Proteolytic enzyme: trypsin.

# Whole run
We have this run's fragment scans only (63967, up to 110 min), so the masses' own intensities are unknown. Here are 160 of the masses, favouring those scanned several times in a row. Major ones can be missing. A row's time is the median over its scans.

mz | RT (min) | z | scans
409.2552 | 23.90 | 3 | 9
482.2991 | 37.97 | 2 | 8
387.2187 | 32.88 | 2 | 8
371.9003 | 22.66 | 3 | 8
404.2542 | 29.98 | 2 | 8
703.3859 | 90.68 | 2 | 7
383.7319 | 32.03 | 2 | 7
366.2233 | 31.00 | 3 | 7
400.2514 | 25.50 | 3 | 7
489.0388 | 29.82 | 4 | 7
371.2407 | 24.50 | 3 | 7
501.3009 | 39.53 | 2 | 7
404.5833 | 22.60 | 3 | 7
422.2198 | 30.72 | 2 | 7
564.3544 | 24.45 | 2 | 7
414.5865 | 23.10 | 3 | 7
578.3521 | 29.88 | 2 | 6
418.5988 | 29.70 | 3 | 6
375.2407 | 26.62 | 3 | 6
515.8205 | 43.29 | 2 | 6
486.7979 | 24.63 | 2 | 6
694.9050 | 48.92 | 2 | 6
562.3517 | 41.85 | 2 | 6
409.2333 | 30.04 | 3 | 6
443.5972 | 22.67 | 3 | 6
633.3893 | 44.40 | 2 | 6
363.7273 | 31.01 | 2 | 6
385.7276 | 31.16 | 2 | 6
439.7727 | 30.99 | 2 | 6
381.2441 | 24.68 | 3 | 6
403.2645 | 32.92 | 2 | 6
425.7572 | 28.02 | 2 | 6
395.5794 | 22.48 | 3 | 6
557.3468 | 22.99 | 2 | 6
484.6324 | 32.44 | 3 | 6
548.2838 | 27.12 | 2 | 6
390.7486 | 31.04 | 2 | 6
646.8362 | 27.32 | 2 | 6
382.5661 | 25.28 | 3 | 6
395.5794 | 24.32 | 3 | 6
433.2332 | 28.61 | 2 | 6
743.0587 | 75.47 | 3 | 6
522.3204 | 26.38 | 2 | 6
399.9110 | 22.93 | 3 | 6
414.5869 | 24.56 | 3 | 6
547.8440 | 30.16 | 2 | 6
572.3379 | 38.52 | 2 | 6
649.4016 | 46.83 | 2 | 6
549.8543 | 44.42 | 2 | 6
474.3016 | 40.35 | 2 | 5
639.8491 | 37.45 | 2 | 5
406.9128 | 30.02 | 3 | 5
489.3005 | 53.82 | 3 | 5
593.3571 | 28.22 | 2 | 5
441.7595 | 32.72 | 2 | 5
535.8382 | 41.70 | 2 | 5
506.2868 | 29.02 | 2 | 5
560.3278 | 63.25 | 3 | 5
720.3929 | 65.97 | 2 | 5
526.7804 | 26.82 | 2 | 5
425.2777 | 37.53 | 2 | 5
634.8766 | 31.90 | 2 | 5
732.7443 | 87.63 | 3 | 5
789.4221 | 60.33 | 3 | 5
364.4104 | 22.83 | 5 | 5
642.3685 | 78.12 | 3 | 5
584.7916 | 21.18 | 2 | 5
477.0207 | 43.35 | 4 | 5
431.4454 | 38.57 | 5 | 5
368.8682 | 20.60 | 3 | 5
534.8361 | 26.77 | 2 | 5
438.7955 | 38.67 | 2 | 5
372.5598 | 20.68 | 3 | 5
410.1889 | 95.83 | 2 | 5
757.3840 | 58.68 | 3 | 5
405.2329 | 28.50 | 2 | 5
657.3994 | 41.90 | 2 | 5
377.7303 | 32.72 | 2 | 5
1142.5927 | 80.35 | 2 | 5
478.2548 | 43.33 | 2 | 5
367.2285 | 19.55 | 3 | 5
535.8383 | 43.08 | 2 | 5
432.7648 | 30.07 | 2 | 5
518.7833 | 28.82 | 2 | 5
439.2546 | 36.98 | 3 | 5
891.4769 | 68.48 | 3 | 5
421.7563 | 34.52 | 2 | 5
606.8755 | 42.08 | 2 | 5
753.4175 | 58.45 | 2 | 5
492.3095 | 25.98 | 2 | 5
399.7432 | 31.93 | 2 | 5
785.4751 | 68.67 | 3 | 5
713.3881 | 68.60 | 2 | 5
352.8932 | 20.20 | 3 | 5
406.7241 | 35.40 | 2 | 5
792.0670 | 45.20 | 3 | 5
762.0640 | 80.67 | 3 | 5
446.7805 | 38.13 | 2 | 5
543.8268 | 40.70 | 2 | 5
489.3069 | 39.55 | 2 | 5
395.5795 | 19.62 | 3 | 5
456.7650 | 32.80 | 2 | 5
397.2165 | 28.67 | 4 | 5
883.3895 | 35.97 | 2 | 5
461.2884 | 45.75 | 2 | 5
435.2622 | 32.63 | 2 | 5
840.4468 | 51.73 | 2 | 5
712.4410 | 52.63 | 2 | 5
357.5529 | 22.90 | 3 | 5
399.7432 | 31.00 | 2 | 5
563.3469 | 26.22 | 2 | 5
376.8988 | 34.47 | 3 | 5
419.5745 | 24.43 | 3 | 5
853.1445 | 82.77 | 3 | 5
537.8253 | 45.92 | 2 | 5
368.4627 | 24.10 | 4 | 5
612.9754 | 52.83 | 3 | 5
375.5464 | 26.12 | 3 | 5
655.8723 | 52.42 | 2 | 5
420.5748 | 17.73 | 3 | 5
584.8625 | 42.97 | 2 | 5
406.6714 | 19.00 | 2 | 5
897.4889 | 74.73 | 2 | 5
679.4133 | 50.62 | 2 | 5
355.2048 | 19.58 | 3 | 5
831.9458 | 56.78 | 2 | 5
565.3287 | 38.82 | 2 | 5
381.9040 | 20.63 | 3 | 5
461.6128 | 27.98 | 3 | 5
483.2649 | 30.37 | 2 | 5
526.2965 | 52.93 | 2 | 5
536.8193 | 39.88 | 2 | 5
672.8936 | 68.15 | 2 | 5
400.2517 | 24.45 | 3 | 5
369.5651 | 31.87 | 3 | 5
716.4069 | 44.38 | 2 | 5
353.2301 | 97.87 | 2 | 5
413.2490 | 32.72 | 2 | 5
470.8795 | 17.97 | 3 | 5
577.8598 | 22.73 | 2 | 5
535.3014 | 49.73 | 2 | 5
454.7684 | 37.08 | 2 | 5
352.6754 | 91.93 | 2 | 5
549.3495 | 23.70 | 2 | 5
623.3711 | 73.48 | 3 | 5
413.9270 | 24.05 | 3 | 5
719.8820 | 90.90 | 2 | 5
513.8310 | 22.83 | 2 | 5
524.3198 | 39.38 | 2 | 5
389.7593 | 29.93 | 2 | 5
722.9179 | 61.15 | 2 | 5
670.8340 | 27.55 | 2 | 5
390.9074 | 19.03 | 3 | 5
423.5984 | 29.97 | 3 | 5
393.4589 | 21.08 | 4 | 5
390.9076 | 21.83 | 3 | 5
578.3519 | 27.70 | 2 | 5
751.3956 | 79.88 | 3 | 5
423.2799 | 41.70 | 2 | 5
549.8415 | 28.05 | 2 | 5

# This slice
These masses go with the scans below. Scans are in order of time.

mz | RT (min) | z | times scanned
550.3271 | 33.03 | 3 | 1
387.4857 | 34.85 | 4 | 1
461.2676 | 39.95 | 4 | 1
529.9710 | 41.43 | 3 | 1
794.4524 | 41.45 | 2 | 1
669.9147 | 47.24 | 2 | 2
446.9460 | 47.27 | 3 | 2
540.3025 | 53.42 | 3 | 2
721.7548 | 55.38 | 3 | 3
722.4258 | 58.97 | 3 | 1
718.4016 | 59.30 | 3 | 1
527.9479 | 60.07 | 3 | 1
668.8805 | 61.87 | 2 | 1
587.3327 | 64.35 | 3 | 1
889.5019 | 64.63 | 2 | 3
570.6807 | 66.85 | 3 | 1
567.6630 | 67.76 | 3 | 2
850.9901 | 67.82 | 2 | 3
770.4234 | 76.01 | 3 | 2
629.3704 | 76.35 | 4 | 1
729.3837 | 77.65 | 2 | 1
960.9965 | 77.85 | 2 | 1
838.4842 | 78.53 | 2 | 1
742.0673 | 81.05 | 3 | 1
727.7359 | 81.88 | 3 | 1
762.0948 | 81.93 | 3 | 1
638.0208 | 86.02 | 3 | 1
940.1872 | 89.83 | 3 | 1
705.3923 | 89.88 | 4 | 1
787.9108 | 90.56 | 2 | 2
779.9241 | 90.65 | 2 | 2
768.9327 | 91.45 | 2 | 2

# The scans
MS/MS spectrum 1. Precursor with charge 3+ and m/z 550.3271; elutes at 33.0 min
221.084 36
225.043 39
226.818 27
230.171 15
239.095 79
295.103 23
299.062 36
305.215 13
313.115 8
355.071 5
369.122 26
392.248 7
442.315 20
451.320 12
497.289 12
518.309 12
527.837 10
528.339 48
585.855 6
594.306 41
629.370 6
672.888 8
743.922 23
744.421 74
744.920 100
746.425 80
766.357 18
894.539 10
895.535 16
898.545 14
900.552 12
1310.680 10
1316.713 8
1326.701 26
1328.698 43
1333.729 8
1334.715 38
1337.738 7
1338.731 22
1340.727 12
Interpretation: [TMTpro]-SSDGDK[TMTpro]K[TMTpro] - 0.99
Peak annotations: intact tag 305.215; b1 392.248; y2^2+ 442.315; y1 451.320; y4^2+ 528.339; y5^2+ 585.855; b3 594.306; y6^2+ 629.370; b5 766.357

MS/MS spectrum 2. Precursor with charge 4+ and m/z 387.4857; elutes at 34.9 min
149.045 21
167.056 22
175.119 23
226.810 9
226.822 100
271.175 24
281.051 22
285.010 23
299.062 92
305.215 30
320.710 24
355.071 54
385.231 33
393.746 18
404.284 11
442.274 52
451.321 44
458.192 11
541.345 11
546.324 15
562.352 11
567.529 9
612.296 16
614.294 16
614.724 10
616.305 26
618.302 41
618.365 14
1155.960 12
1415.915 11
Interpretation: [TMTpro]-HVVEQAQK[TMTpro] - 0.99
Peak annotations: b2^2+ 271.175; intact tag 305.215; b3^2+ 320.710; b4^2+ 385.231; b1 442.274; y1 451.321; b2 541.345; y2-NH3 562.352

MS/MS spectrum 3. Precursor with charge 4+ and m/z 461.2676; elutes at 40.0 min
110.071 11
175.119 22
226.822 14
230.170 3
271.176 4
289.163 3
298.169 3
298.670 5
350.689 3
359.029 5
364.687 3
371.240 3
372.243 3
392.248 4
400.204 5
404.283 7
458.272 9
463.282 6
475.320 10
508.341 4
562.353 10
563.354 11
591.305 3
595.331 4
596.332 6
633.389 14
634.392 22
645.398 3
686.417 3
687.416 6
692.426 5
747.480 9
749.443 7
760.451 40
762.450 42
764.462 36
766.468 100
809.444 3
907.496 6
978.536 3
Interpretation: none found

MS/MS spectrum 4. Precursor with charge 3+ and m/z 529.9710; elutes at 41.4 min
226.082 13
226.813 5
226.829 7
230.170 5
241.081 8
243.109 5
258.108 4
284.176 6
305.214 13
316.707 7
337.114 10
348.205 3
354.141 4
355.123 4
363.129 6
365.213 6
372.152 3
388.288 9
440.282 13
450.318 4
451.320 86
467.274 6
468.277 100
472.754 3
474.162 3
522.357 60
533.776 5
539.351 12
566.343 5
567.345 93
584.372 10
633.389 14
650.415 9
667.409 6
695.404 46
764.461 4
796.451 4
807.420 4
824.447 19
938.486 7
Interpretation: [TMTpro]-YVQENQAK[TMTpro] - 0.99
Peak annotations: internal NQ 243.109; internal QE 258.108; intact tag 305.214; internal QEN-H2O 354.141; internal QEN 372.152; a1 440.282; y1 451.320; b1 468.277; y2 522.357; a2 539.351; b2 567.345; y3-NH3 633.389; y3 650.415; a3 667.409; b3 695.404; y4 764.461; a4 796.451; b4-NH3 807.420; b4 824.447; b5 938.486

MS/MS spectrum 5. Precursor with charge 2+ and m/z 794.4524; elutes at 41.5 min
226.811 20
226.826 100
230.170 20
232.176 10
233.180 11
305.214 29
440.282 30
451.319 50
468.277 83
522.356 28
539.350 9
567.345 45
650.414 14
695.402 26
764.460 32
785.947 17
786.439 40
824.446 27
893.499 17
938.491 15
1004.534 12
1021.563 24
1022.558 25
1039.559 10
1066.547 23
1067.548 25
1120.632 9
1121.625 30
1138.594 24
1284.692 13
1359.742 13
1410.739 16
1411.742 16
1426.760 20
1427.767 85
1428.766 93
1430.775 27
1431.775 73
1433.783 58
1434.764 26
The same neutral mass as scan 4, at another charge and at about the same time. The peaks in common include that scan's b2, b3, b4, b5, y1, y2, y3 and y4.
Interpretation: [TMTpro]-YVQENQAK[TMTpro] - 0.99
Peak annotations: intact tag 305.214; a1 440.282; y1 451.319; b1 468.277; y2 522.356; a2 539.350; b2 567.345; y3 650.414; b3 695.402; y4 764.460; b4 824.446; y5 893.499; b5 938.491; y6-NH3 1004.534; y6 1021.563; y6 isotope 1022.558; b6 1066.547; b6 isotope 1067.548; y7 1120.632

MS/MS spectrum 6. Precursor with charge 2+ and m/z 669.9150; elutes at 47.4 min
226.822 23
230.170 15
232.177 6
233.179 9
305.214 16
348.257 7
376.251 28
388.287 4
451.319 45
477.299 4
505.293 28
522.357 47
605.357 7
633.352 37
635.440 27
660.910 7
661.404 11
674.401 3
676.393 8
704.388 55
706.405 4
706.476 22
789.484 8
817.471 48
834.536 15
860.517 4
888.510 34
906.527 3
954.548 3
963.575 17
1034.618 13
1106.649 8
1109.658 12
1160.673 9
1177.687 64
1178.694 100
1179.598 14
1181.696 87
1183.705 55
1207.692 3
Interpretation: [TMTpro]-AEQALAK[TMTpro] - 0.99
Peak annotations: intact tag 305.214; a1 348.257; b1 376.251; y1 451.319; a2 477.299; b2 505.293; y2 522.357; a3 605.357; b3 633.352; y3 635.440; prec-H2O^2+ 660.910; prec-NH3^2+ 661.404; a4 676.393; b4 704.388; y4 706.476; b5 817.471; y5 834.536; a6 860.517; b6 888.510; y6 963.575

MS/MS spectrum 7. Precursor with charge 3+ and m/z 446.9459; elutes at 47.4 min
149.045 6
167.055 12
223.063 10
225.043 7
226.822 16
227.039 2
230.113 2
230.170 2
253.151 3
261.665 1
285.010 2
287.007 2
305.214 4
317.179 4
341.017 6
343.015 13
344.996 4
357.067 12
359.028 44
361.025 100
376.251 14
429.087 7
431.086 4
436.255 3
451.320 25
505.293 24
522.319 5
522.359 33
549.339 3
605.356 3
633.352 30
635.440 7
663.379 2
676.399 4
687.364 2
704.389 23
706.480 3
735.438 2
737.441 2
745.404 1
Same neutral mass as scan 6, in a different charge state and at about the same time. The peaks in common include that scan's b1, b2, b3, b4, y1, y2, y3 and y4.
Interpretation: [TMTpro]-AEQALAK[TMTpro] - 0.99
Peak annotations: intact tag 305.214; b1 376.251; y1 451.320; b2 505.293; y2 522.359; a3 605.356; b3 633.352; y3 635.440; a4 676.399; b4-NH3 687.364; b4 704.389; y4 706.480

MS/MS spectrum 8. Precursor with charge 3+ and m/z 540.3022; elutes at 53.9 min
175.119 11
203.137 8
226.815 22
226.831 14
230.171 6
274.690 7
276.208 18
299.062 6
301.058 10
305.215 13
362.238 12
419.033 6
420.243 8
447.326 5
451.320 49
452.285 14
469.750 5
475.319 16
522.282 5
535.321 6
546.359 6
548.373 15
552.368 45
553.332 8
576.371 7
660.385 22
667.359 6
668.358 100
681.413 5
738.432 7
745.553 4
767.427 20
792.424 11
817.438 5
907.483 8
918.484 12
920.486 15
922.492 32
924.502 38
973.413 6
Interpretation: [TMTpro]-FTDVNGETK[TMTpro] - 0.99
Peak annotations: intact tag 305.215; y1 451.320; b1 452.285; b2-H2O 535.321; y2 552.368; b2 553.332; b3 668.358; y3 681.413; y4 738.432; b4 767.427; b6-H2O 920.486

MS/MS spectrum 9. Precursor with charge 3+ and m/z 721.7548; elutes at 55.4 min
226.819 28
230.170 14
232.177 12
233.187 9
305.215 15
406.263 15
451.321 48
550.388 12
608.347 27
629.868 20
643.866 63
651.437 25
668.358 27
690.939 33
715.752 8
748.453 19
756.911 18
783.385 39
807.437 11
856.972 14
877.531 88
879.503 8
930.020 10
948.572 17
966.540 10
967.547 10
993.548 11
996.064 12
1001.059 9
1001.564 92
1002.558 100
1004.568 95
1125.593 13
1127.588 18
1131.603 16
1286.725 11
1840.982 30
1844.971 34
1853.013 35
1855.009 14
Interpretation: [TMTpro]-TFDDK[TMTpro]APETVK[TMTpro] - 0.99
Peak annotations: intact tag 305.215; b1 406.263; y1 451.321; y2 550.388; b5^2+ 608.347; b6^2+ 643.866; y3 651.437; b3 668.358; y7^2+ 690.939; prec-H2O^3+ 715.752; y8^2+ 748.453; b8^2+ 756.911; b4 783.385; b9^2+ 807.437; b10^2+ 856.972; y5 877.531; y10^2+ 879.503; y6 948.572; b6 1286.725

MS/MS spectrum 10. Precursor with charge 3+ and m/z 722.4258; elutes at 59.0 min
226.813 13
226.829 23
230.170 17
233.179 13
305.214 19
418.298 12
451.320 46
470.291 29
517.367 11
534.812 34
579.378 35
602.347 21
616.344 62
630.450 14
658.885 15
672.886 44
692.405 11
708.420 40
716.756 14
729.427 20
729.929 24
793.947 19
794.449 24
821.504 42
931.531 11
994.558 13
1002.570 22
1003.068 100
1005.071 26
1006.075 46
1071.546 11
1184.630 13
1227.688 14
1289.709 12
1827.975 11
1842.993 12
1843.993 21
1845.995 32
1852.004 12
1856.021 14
Interpretation: [TMTpro]-SK[TMTpro]DEYILEQK[TMTpro] - 0.99
Peak annotations: intact tag 305.214; y1 451.320; b3^2+ 470.291; b4^2+ 534.812; y2 579.378; b5^2+ 616.344; b6^2+ 672.886; y3 708.420; prec-NH3^3+ 716.756; b7^2+ 729.427; b7^2+ isotope 729.929; b8^2+ 793.947; b8^2+ isotope 794.449; y4 821.504

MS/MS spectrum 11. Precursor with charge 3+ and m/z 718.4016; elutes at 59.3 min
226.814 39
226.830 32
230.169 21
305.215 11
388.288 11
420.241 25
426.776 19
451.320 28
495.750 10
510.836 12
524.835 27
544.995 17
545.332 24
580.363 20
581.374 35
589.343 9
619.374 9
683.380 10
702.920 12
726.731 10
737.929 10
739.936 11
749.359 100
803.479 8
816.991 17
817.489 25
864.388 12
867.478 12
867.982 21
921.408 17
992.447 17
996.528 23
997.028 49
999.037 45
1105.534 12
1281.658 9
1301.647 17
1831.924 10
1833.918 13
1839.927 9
Interpretation: [TMTpro]-DK[TMTpro]PVLAGN[Deamidated]SIMQDR - 0.99
Peak annotations: intact tag 305.215; b1 420.241; b2^2+ 426.776; b4^2+ 524.835; b5^2+ 581.374; b8^2+ 702.920; b9-NH3^2+ 737.929; y6 749.359; y7 864.388; y13^2+ 867.478; y13^2+ isotope 867.982; y8 921.408; y9 992.447; y10 1105.534; y12 1301.647

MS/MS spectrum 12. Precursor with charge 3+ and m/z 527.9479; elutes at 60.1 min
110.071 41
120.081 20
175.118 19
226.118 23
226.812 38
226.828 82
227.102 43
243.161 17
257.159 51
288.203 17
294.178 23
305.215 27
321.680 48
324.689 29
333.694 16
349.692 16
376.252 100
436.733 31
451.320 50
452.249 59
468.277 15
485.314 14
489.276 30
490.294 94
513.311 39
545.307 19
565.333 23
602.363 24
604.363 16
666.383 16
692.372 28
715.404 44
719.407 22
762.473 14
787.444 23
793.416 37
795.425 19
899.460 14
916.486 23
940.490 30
Interpretation: [TMTpro]-AHEFTFQQ[Deamidated]LR - 0.55; or [TMTpro]-AHEFTFQ[Deamidated]QLR - 0.40
Peak annotations, assuming the first: imm(H) 110.071; imm(F) 120.081; y1 175.118; b2^2+ 257.159; y2 288.203; intact tag 305.215; b3^2+ 321.680; b1 376.252; b5-H2O^2+ 436.733; a2 485.314; b2 513.311; y4 545.307; y5 692.372; y6 793.416; y7 940.490

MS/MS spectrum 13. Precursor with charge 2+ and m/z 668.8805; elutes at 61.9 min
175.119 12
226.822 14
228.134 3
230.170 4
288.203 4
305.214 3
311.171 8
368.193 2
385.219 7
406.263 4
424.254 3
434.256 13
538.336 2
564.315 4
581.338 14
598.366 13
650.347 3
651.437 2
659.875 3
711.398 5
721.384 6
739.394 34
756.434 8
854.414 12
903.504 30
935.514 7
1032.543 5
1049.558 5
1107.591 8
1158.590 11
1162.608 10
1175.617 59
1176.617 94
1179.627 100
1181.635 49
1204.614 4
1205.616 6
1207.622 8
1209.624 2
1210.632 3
Interpretation: [TMTpro]-EFSAPVNLR - 0.99
Peak annotations: y1 175.119; y2 288.203; intact tag 305.214; internal PVN 311.171; y3-NH3 385.219; a1 406.263; internal PVNL 424.254; b1 434.256; y5-NH3 581.338; y5 598.366; b3-H2O 650.347; prec-H2O^2+ 659.875; a4 711.398; b4-H2O 721.384; b4 739.394; y7 756.434; y8 903.504; b6 935.514; b7 1049.558

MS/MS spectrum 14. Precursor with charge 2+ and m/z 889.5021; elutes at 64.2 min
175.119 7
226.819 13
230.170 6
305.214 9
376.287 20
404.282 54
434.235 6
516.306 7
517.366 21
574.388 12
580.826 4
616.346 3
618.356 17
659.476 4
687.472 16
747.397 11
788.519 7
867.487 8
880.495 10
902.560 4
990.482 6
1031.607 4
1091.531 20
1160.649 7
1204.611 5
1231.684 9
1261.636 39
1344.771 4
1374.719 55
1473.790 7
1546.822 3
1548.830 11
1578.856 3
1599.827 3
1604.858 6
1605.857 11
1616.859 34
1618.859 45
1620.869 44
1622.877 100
Interpretation: [TMTpro]-VIGITNEEAISTAR - 0.99
Peak annotations: y1 175.119; intact tag 305.214; a1 376.287; b1 404.282; y4 434.235; b2 517.366; b3 574.388; y6 618.356; a4 659.476; b4 687.472; y7 747.397; b5 788.519; prec-H2O^2+ 880.495; b6 902.560; y9 990.482; b7 1031.607; y10 1091.531; b8 1160.649; y11 1204.611; b9 1231.684; y12 1261.636; b10 1344.771; y13 1374.719

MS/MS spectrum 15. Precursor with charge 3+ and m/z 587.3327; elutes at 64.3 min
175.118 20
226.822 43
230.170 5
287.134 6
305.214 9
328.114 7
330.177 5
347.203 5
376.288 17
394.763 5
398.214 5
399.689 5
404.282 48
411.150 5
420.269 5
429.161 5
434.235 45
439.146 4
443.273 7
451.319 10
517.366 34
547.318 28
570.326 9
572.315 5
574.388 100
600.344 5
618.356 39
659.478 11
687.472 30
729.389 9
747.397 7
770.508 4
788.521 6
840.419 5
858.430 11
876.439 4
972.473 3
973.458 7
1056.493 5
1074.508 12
Interpretation: unidentified

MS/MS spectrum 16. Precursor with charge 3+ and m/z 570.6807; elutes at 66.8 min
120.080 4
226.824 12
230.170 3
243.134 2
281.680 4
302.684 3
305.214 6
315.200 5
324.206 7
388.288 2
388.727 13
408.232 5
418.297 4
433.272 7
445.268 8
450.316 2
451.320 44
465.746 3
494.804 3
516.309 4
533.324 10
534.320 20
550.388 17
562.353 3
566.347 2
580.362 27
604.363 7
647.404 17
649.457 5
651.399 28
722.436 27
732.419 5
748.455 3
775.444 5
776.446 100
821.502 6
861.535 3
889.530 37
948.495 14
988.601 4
Interpretation: [TMTpro]-QTLEIVAAEK[TMTpro] - 0.99
Peak annotations: internal LE 243.134; y2-H2O^2+ 281.680; intact tag 305.214; b1 433.272; y1 451.320; b2-H2O 516.309; b2 534.320; y2-H2O 562.353; y2 580.362; b3 647.404; y3 651.399; y4 722.436; a4 748.455; b4 776.446; y5 821.502; a5 861.535; b5 889.530; b6 988.601

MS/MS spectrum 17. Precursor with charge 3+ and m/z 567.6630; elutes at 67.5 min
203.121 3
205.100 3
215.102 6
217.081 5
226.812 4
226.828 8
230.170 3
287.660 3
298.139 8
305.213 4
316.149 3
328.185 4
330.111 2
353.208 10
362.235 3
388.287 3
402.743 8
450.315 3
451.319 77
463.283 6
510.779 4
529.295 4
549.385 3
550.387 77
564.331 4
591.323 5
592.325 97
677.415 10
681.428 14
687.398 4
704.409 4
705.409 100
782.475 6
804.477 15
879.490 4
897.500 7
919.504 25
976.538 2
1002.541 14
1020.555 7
Interpretation: [TMTpro]-GTEIVDTMVK[TMTpro] - 0.99
Peak annotations: internal VD 215.102; internal DT 217.081; internal VDT-H2O 298.139; intact tag 305.213; internal VDT 316.149; internal IVD 328.185; b1 362.235; y1 451.319; b2 463.283; y2 550.387; a3 564.331; b3 592.325; a4 677.415; y3 681.428; b4-H2O 687.398; b4 705.409; y4 782.475; b5 804.477; y5-H2O 879.490; y5 897.500; b6 919.504; b7-H2O 1002.541; b7 1020.555

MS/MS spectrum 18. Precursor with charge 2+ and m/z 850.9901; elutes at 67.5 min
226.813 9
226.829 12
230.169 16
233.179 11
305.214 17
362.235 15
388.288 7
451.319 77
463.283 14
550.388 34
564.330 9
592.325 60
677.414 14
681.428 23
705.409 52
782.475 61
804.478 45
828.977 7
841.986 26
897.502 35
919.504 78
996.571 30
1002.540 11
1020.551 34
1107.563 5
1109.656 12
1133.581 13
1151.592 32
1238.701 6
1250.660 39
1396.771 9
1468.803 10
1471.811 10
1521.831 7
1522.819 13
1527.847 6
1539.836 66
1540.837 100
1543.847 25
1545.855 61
The same neutral mass as scan 17, in a different charge state and at about the same time. The peaks in common include that scan's b5, b6, b7, y1, y2, y3, y4 and y5.
Interpretation: [TMTpro]-GTEIVDTMVK[TMTpro] - 0.99
Peak annotations: intact tag 305.214; b1 362.235; y1 451.319; b2 463.283; y2 550.388; a3 564.330; b3 592.325; a4 677.414; y3 681.428; b4 705.409; y4 782.475; b5 804.478; prec-H2O^2+ 841.986; y5 897.502; b6 919.504; y6 996.571; b7-H2O 1002.540; b7 1020.551; y7 1109.656; b8-H2O 1133.581; b8 1151.592; y8 1238.701; b9 1250.660

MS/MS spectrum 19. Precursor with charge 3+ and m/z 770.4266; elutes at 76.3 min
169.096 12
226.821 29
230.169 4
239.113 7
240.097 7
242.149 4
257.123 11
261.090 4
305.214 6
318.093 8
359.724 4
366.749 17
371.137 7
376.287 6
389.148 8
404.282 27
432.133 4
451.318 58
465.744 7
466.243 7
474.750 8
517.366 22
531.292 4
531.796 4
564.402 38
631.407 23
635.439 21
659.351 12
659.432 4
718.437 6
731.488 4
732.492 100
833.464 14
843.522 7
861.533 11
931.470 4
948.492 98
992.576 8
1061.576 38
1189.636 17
Interpretation: [TMTpro]-VLNSDDIQQMEPALK[TMTpro] - 0.99
Peak annotations: internal PA 169.096; internal IQ 242.149; internal QQ 257.123; internal ME 261.090; intact tag 305.214; internal SDD 318.093; y4^2+ 366.749; internal QME-H2O 371.137; a1 376.287; internal QME 389.148; b1 404.282; internal NSDD 432.133; y1 451.318; b2 517.366; y2 564.402; b3 631.407; y3 635.439; b4 718.437; y4 732.492; b5 833.464; y5-H2O 843.522; y5 861.533; b6-NH3 931.470; b6 948.492; y6 992.576; b7 1061.576; b8 1189.636

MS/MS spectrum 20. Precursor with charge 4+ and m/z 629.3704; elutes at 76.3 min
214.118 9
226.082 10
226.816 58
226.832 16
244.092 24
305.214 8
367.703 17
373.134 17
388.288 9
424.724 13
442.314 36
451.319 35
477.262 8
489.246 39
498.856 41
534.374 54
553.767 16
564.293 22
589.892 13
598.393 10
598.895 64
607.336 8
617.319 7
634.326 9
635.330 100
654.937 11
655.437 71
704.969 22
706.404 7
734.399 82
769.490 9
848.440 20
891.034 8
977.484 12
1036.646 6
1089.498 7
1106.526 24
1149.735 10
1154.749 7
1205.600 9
Interpretation: [TMTpro]-GDSAVNEEVIEALK[TMTpro]K[TMTpro] - 0.99
Peak annotations: internal VN 214.118; internal NE-H2O 226.082; internal NE 244.092; intact tag 305.214; internal NEE 373.134; y2^2+ 442.314; y1 451.319; b2 477.262; y3^2+ 498.856; y4^2+ 534.374; b3 564.293; y5-H2O^2+ 589.892; y5^2+ 598.895; a4 607.336; b4-H2O 617.319; b4 635.330; y6^2+ 655.437; y7^2+ 704.969; a5 706.404; b5 734.399; y8^2+ 769.490; b6 848.440; y10^2+ 891.034; b7 977.484; b8-NH3 1089.498; b8 1106.526; b9 1205.600

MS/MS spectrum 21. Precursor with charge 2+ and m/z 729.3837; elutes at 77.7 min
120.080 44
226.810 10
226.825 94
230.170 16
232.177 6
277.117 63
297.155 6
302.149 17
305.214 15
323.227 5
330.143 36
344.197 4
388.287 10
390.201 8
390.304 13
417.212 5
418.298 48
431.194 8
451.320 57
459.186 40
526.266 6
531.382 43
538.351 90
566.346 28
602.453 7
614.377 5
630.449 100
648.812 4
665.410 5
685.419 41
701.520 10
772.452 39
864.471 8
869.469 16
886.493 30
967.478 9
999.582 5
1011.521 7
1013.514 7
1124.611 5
Interpretation: unidentified

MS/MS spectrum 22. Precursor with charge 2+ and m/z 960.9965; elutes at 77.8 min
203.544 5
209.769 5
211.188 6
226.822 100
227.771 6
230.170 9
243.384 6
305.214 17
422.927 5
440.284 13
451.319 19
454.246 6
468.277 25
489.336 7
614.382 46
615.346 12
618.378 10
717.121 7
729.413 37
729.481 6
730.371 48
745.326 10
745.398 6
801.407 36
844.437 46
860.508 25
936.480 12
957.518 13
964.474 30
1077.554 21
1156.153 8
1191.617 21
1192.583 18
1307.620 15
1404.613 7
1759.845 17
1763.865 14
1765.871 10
Interpretation: unidentified

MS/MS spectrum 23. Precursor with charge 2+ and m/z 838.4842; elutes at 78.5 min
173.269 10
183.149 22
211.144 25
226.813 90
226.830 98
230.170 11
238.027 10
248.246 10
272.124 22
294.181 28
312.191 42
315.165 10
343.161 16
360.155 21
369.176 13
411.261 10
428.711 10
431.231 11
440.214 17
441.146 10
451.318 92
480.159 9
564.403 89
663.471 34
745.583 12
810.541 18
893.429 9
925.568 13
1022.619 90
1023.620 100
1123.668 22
Interpretation: VGDAPITPDFVLK[TMTpro] - 0.99
Peak annotations: internal PI-CO 183.149; internal PI 211.144; b3 272.124; internal PIT-H2O 294.181; internal PIT 312.191; a4 315.165; b4 343.161; internal PDF 360.155; b5 440.214; y1 451.318; y2 564.403; y3 663.471; y4 810.541; y5 925.568; y6 1022.619; y6 isotope 1023.620; y7 1123.668

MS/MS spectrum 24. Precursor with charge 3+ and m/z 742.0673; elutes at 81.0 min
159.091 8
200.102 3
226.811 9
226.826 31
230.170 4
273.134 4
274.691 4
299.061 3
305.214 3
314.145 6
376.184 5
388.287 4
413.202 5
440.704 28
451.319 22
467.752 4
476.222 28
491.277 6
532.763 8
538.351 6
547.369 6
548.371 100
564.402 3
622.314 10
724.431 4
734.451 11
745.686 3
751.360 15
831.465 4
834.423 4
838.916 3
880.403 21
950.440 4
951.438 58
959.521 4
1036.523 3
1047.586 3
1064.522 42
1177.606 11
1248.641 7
Interpretation: [TMTpro]-GEMEEALIAQNWPK[TMTpro] - 0.99
Peak annotations: imm(W) 159.091; internal AQ 200.102; y2^2+ 274.691; intact tag 305.214; internal AQN 314.145; y1 451.319; b2 491.277; y2 548.371; b3 622.314; y3 734.451; b4 751.360; y4-NH3 831.465; b5 880.403; b6 951.438; y5-NH3 959.521; a7 1036.523; y6 1047.586; b7 1064.522; b8 1177.606; b9 1248.641

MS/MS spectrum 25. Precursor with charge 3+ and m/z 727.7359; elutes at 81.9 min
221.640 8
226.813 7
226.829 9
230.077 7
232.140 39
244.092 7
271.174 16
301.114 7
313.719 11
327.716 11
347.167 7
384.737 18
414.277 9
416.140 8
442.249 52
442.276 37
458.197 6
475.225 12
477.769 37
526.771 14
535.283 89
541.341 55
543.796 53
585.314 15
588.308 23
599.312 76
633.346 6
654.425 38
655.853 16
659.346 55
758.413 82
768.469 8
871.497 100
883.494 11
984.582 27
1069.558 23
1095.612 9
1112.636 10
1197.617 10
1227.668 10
Interpretation: [TMTpro]-HVINDADQIIVALQDGR - 0.99
Peak annotations: b1^2+ 221.640; internal ND 230.077; y2 232.140; internal DQ 244.092; b2^2+ 271.174; internal NDA 301.114; b3^2+ 327.716; y3 347.167; b4^2+ 384.737; a1 414.277; internal NDAD 416.140; b5^2+ 442.249; b1 442.276; y4-NH3 458.197; y4 475.225; b6^2+ 477.769; b7-NH3^2+ 526.771; b7^2+ 535.283; b2 541.341; y5 588.308; b8^2+ 599.312; b3 654.425; b9^2+ 655.853; y6 659.346; y7 758.413; b4 768.469; y8 871.497; b5 883.494; y9 984.582; b7 1069.558; y10-NH3 1095.612; y10 1112.636; b8 1197.617; y11 1227.668

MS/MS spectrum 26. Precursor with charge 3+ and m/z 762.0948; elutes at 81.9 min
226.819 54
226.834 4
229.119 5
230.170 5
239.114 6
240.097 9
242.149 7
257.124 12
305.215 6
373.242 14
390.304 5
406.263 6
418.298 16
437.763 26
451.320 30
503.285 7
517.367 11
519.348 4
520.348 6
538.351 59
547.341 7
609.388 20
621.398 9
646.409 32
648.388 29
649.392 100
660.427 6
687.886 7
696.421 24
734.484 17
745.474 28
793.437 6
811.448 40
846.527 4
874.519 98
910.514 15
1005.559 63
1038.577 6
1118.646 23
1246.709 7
Interpretation: [TMTpro]-IVEVEMIQQVDSASK[TMTpro] - 0.99
Peak annotations: internal VE 229.119; internal IQ 242.149; internal QQ 257.124; intact tag 305.215; a1 390.304; b1 418.298; y1 451.320; b2 517.367; y2 538.351; y3 609.388; b3 646.409; y4 696.421; b4 745.474; y5-H2O 793.437; y5 811.448; a5 846.527; b5 874.519; y6 910.514; b6 1005.559; y7 1038.577; b7 1118.646; b8 1246.709

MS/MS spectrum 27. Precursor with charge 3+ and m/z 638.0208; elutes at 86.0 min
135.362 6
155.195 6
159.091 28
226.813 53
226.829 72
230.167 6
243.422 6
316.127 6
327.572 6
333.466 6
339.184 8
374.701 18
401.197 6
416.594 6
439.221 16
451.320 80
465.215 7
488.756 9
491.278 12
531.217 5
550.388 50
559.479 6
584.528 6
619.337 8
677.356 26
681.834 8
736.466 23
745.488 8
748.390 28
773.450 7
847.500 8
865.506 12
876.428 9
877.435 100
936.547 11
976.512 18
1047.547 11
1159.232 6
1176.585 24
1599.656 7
Interpretation: [TMTpro]-GEWAEVAEWVK[TMTpro] - 0.99
Peak annotations: imm(W) 159.091; internal EW 316.127; y1 451.320; b2 491.278; y2 550.388; b3 677.356; y3 736.466; b4 748.390; y4-H2O 847.500; y4 865.506; b5 877.435; y5 936.547; b6 976.512; b7 1047.547; b8 1176.585

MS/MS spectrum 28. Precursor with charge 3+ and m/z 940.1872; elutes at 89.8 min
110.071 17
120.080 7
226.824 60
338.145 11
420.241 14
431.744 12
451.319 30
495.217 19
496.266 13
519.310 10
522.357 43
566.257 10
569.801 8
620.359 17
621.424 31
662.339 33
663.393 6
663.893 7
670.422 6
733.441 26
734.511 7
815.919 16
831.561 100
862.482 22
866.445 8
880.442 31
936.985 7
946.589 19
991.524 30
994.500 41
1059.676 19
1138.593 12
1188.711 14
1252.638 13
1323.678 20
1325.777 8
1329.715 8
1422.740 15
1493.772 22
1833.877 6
Interpretation: [TMTpro]-DVTIEEFNAVAHELDPIVAK[TMTpro] - 0.99
Peak annotations: imm(H) 110.071; imm(F) 120.080; internal AHE 338.145; b1 420.241; y1 451.319; internal HELD 495.217; b2 519.310; y2 522.357; b3 620.359; y3 621.424; y9^2+ 663.393; y9^2+ isotope 663.893; b4 733.441; y4 734.511; b12^2+ 815.919; y5 831.561; b5 862.482; b13^2+ 880.442; b14^2+ 936.985; y6 946.589; b6 991.524; b15^2+ 994.500; y7 1059.676; b7 1138.593; y8 1188.711; b8 1252.638; b9 1323.678; y9 1325.777; b10 1422.740; b11 1493.772

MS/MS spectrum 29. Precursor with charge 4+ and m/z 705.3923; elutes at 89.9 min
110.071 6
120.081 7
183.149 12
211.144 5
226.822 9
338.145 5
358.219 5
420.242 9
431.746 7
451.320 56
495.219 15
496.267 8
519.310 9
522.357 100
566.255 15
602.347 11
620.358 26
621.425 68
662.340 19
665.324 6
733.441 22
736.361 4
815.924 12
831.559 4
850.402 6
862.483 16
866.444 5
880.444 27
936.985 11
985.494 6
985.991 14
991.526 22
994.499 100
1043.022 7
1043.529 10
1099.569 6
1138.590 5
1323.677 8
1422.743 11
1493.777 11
The same neutral mass as scan 28, at another charge and at about the same time. Recurring here: that scan's b12^2+, b13^2+, b14^2+, b15^2+, y1, y2, y3 and y5.
Interpretation: [TMTpro]-DVTIEEFNAVAHELDPIVAK[TMTpro] - 0.99
Peak annotations: imm(H) 110.071; imm(F) 120.081; internal PI-CO 183.149; internal PI 211.144; internal AHE 338.145; b1 420.242; y1 451.320; internal HELD 495.219; b2 519.310; y2 522.357; b3-H2O 602.347; b3 620.358; y3 621.425; b4 733.441; b12^2+ 815.924; y5 831.559; b5 862.483; b13^2+ 880.444; b14^2+ 936.985; b15-H2O^2+ 985.494; b15-NH3^2+ 985.991; b6 991.526; b15^2+ 994.499; b16^2+ 1043.022; b16^2+ isotope 1043.529; b17^2+ 1099.569; b7 1138.590; b9 1323.677; b10 1422.743; b11 1493.777

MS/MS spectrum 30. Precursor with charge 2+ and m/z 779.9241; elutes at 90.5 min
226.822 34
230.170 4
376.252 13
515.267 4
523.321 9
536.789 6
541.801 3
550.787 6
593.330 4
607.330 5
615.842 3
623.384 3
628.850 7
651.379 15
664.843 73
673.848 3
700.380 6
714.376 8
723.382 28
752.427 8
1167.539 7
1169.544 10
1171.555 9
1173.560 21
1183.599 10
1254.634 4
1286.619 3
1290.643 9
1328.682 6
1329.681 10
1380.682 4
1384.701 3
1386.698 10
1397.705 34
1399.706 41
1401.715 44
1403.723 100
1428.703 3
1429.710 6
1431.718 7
Interpretation: [TMTpro]-AFQELNAIDVL + a sodium ion in place of a proton (+21.982 Da) (site open) - 0.40
Peak annotations: b1 376.252; b2 523.321; a3 623.384; b3 651.379; y10 1183.599; b9 1328.682; b9 isotope 1329.681

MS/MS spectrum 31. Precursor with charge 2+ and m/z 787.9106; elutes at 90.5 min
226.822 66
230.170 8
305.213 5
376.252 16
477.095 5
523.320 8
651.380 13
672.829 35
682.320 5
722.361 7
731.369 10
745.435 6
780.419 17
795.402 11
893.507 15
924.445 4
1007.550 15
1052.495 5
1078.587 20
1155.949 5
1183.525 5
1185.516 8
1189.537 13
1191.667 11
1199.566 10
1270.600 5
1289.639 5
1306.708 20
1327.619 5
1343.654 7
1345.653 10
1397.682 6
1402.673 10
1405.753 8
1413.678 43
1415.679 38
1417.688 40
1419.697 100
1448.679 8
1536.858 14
Interpretation: unknown

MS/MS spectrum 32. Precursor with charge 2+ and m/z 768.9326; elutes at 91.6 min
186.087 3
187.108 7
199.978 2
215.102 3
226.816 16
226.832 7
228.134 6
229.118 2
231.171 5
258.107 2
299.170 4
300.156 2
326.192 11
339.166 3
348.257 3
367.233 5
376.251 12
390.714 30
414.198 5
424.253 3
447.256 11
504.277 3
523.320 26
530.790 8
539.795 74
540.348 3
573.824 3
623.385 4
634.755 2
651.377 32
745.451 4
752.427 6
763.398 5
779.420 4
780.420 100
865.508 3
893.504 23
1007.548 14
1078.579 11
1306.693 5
Interpretation: [TMTpro]-AFQELNAIDVL - 0.99
Peak annotations: internal NA 186.087; internal DV-CO 187.108; internal DV 215.102; internal LN 228.134; internal ID 229.118; y2 231.171; internal QE 258.107; internal LNA 299.170; internal AID 300.156; a1 348.257; b1 376.251; internal NAID 414.198; b2 523.320; a3 623.385; b3 651.377; a4 752.427; b4-NH3 763.398; b4 780.420; a5 865.508; b5 893.504; b6 1007.548; b7 1078.579; b9 1306.693

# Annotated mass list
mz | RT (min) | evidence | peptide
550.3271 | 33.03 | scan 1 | [TMTpro]-SSDGDK[TMTpro]K[TMTpro]
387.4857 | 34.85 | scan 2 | [TMTpro]-HVVEQAQK[TMTpro]
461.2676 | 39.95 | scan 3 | no label
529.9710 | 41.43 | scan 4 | [TMTpro]-YVQENQAK[TMTpro]
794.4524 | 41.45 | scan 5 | [TMTpro]-YVQENQAK[TMTpro]
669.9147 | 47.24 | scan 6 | [TMTpro]-AEQALAK[TMTpro]
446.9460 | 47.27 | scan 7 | [TMTpro]-AEQALAK[TMTpro]
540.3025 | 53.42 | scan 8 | [TMTpro]-FTDVNGETK[TMTpro]
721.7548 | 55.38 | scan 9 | [TMTpro]-TFDDK[TMTpro]APETVK[TMTpro]
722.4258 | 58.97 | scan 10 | [TMTpro]-SK[TMTpro]DEYILEQK[TMTpro]
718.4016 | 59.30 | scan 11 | [TMTpro]-DK[TMTpro]PVLAGN[Deamidated]SIMQDR
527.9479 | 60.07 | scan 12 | [TMTpro]-AHEFTFQQ[Deamidated]LR (site uncertain)
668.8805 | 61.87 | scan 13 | [TMTpro]-EFSAPVNLR
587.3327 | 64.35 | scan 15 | no label
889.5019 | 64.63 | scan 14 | [TMTpro]-VIGITNEEAISTAR
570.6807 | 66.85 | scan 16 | [TMTpro]-QTLEIVAAEK[TMTpro]
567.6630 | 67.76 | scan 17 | [TMTpro]-GTEIVDTMVK[TMTpro]
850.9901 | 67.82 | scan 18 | [TMTpro]-GTEIVDTMVK[TMTpro]
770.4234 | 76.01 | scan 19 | [TMTpro]-VLNSDDIQQMEPALK[TMTpro]
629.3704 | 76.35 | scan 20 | [TMTpro]-GDSAVNEEVIEALK[TMTpro]K[TMTpro]
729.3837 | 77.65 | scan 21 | no label
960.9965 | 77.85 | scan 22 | no label
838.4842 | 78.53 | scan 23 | VGDAPITPDFVLK[TMTpro]
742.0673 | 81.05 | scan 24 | [TMTpro]-GEMEEALIAQNWPK[TMTpro]
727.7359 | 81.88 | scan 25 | [TMTpro]-HVINDADQIIVALQDGR
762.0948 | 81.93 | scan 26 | [TMTpro]-IVEVEMIQQVDSASK[TMTpro]
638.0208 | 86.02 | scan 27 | [TMTpro]-GEWAEVAEWVK[TMTpro]
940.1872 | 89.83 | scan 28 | [TMTpro]-DVTIEEFNAVAHELDPIVAK[TMTpro]
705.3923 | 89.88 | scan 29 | [TMTpro]-DVTIEEFNAVAHELDPIVAK[TMTpro]
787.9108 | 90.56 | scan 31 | no label
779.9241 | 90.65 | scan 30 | [TMTpro]-AFQELNAIDVL, carrying a sodium ion in place of a proton (+21.982 Da) at an undetermined site (only a guess)
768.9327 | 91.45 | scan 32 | [TMTpro]-AFQELNAIDVL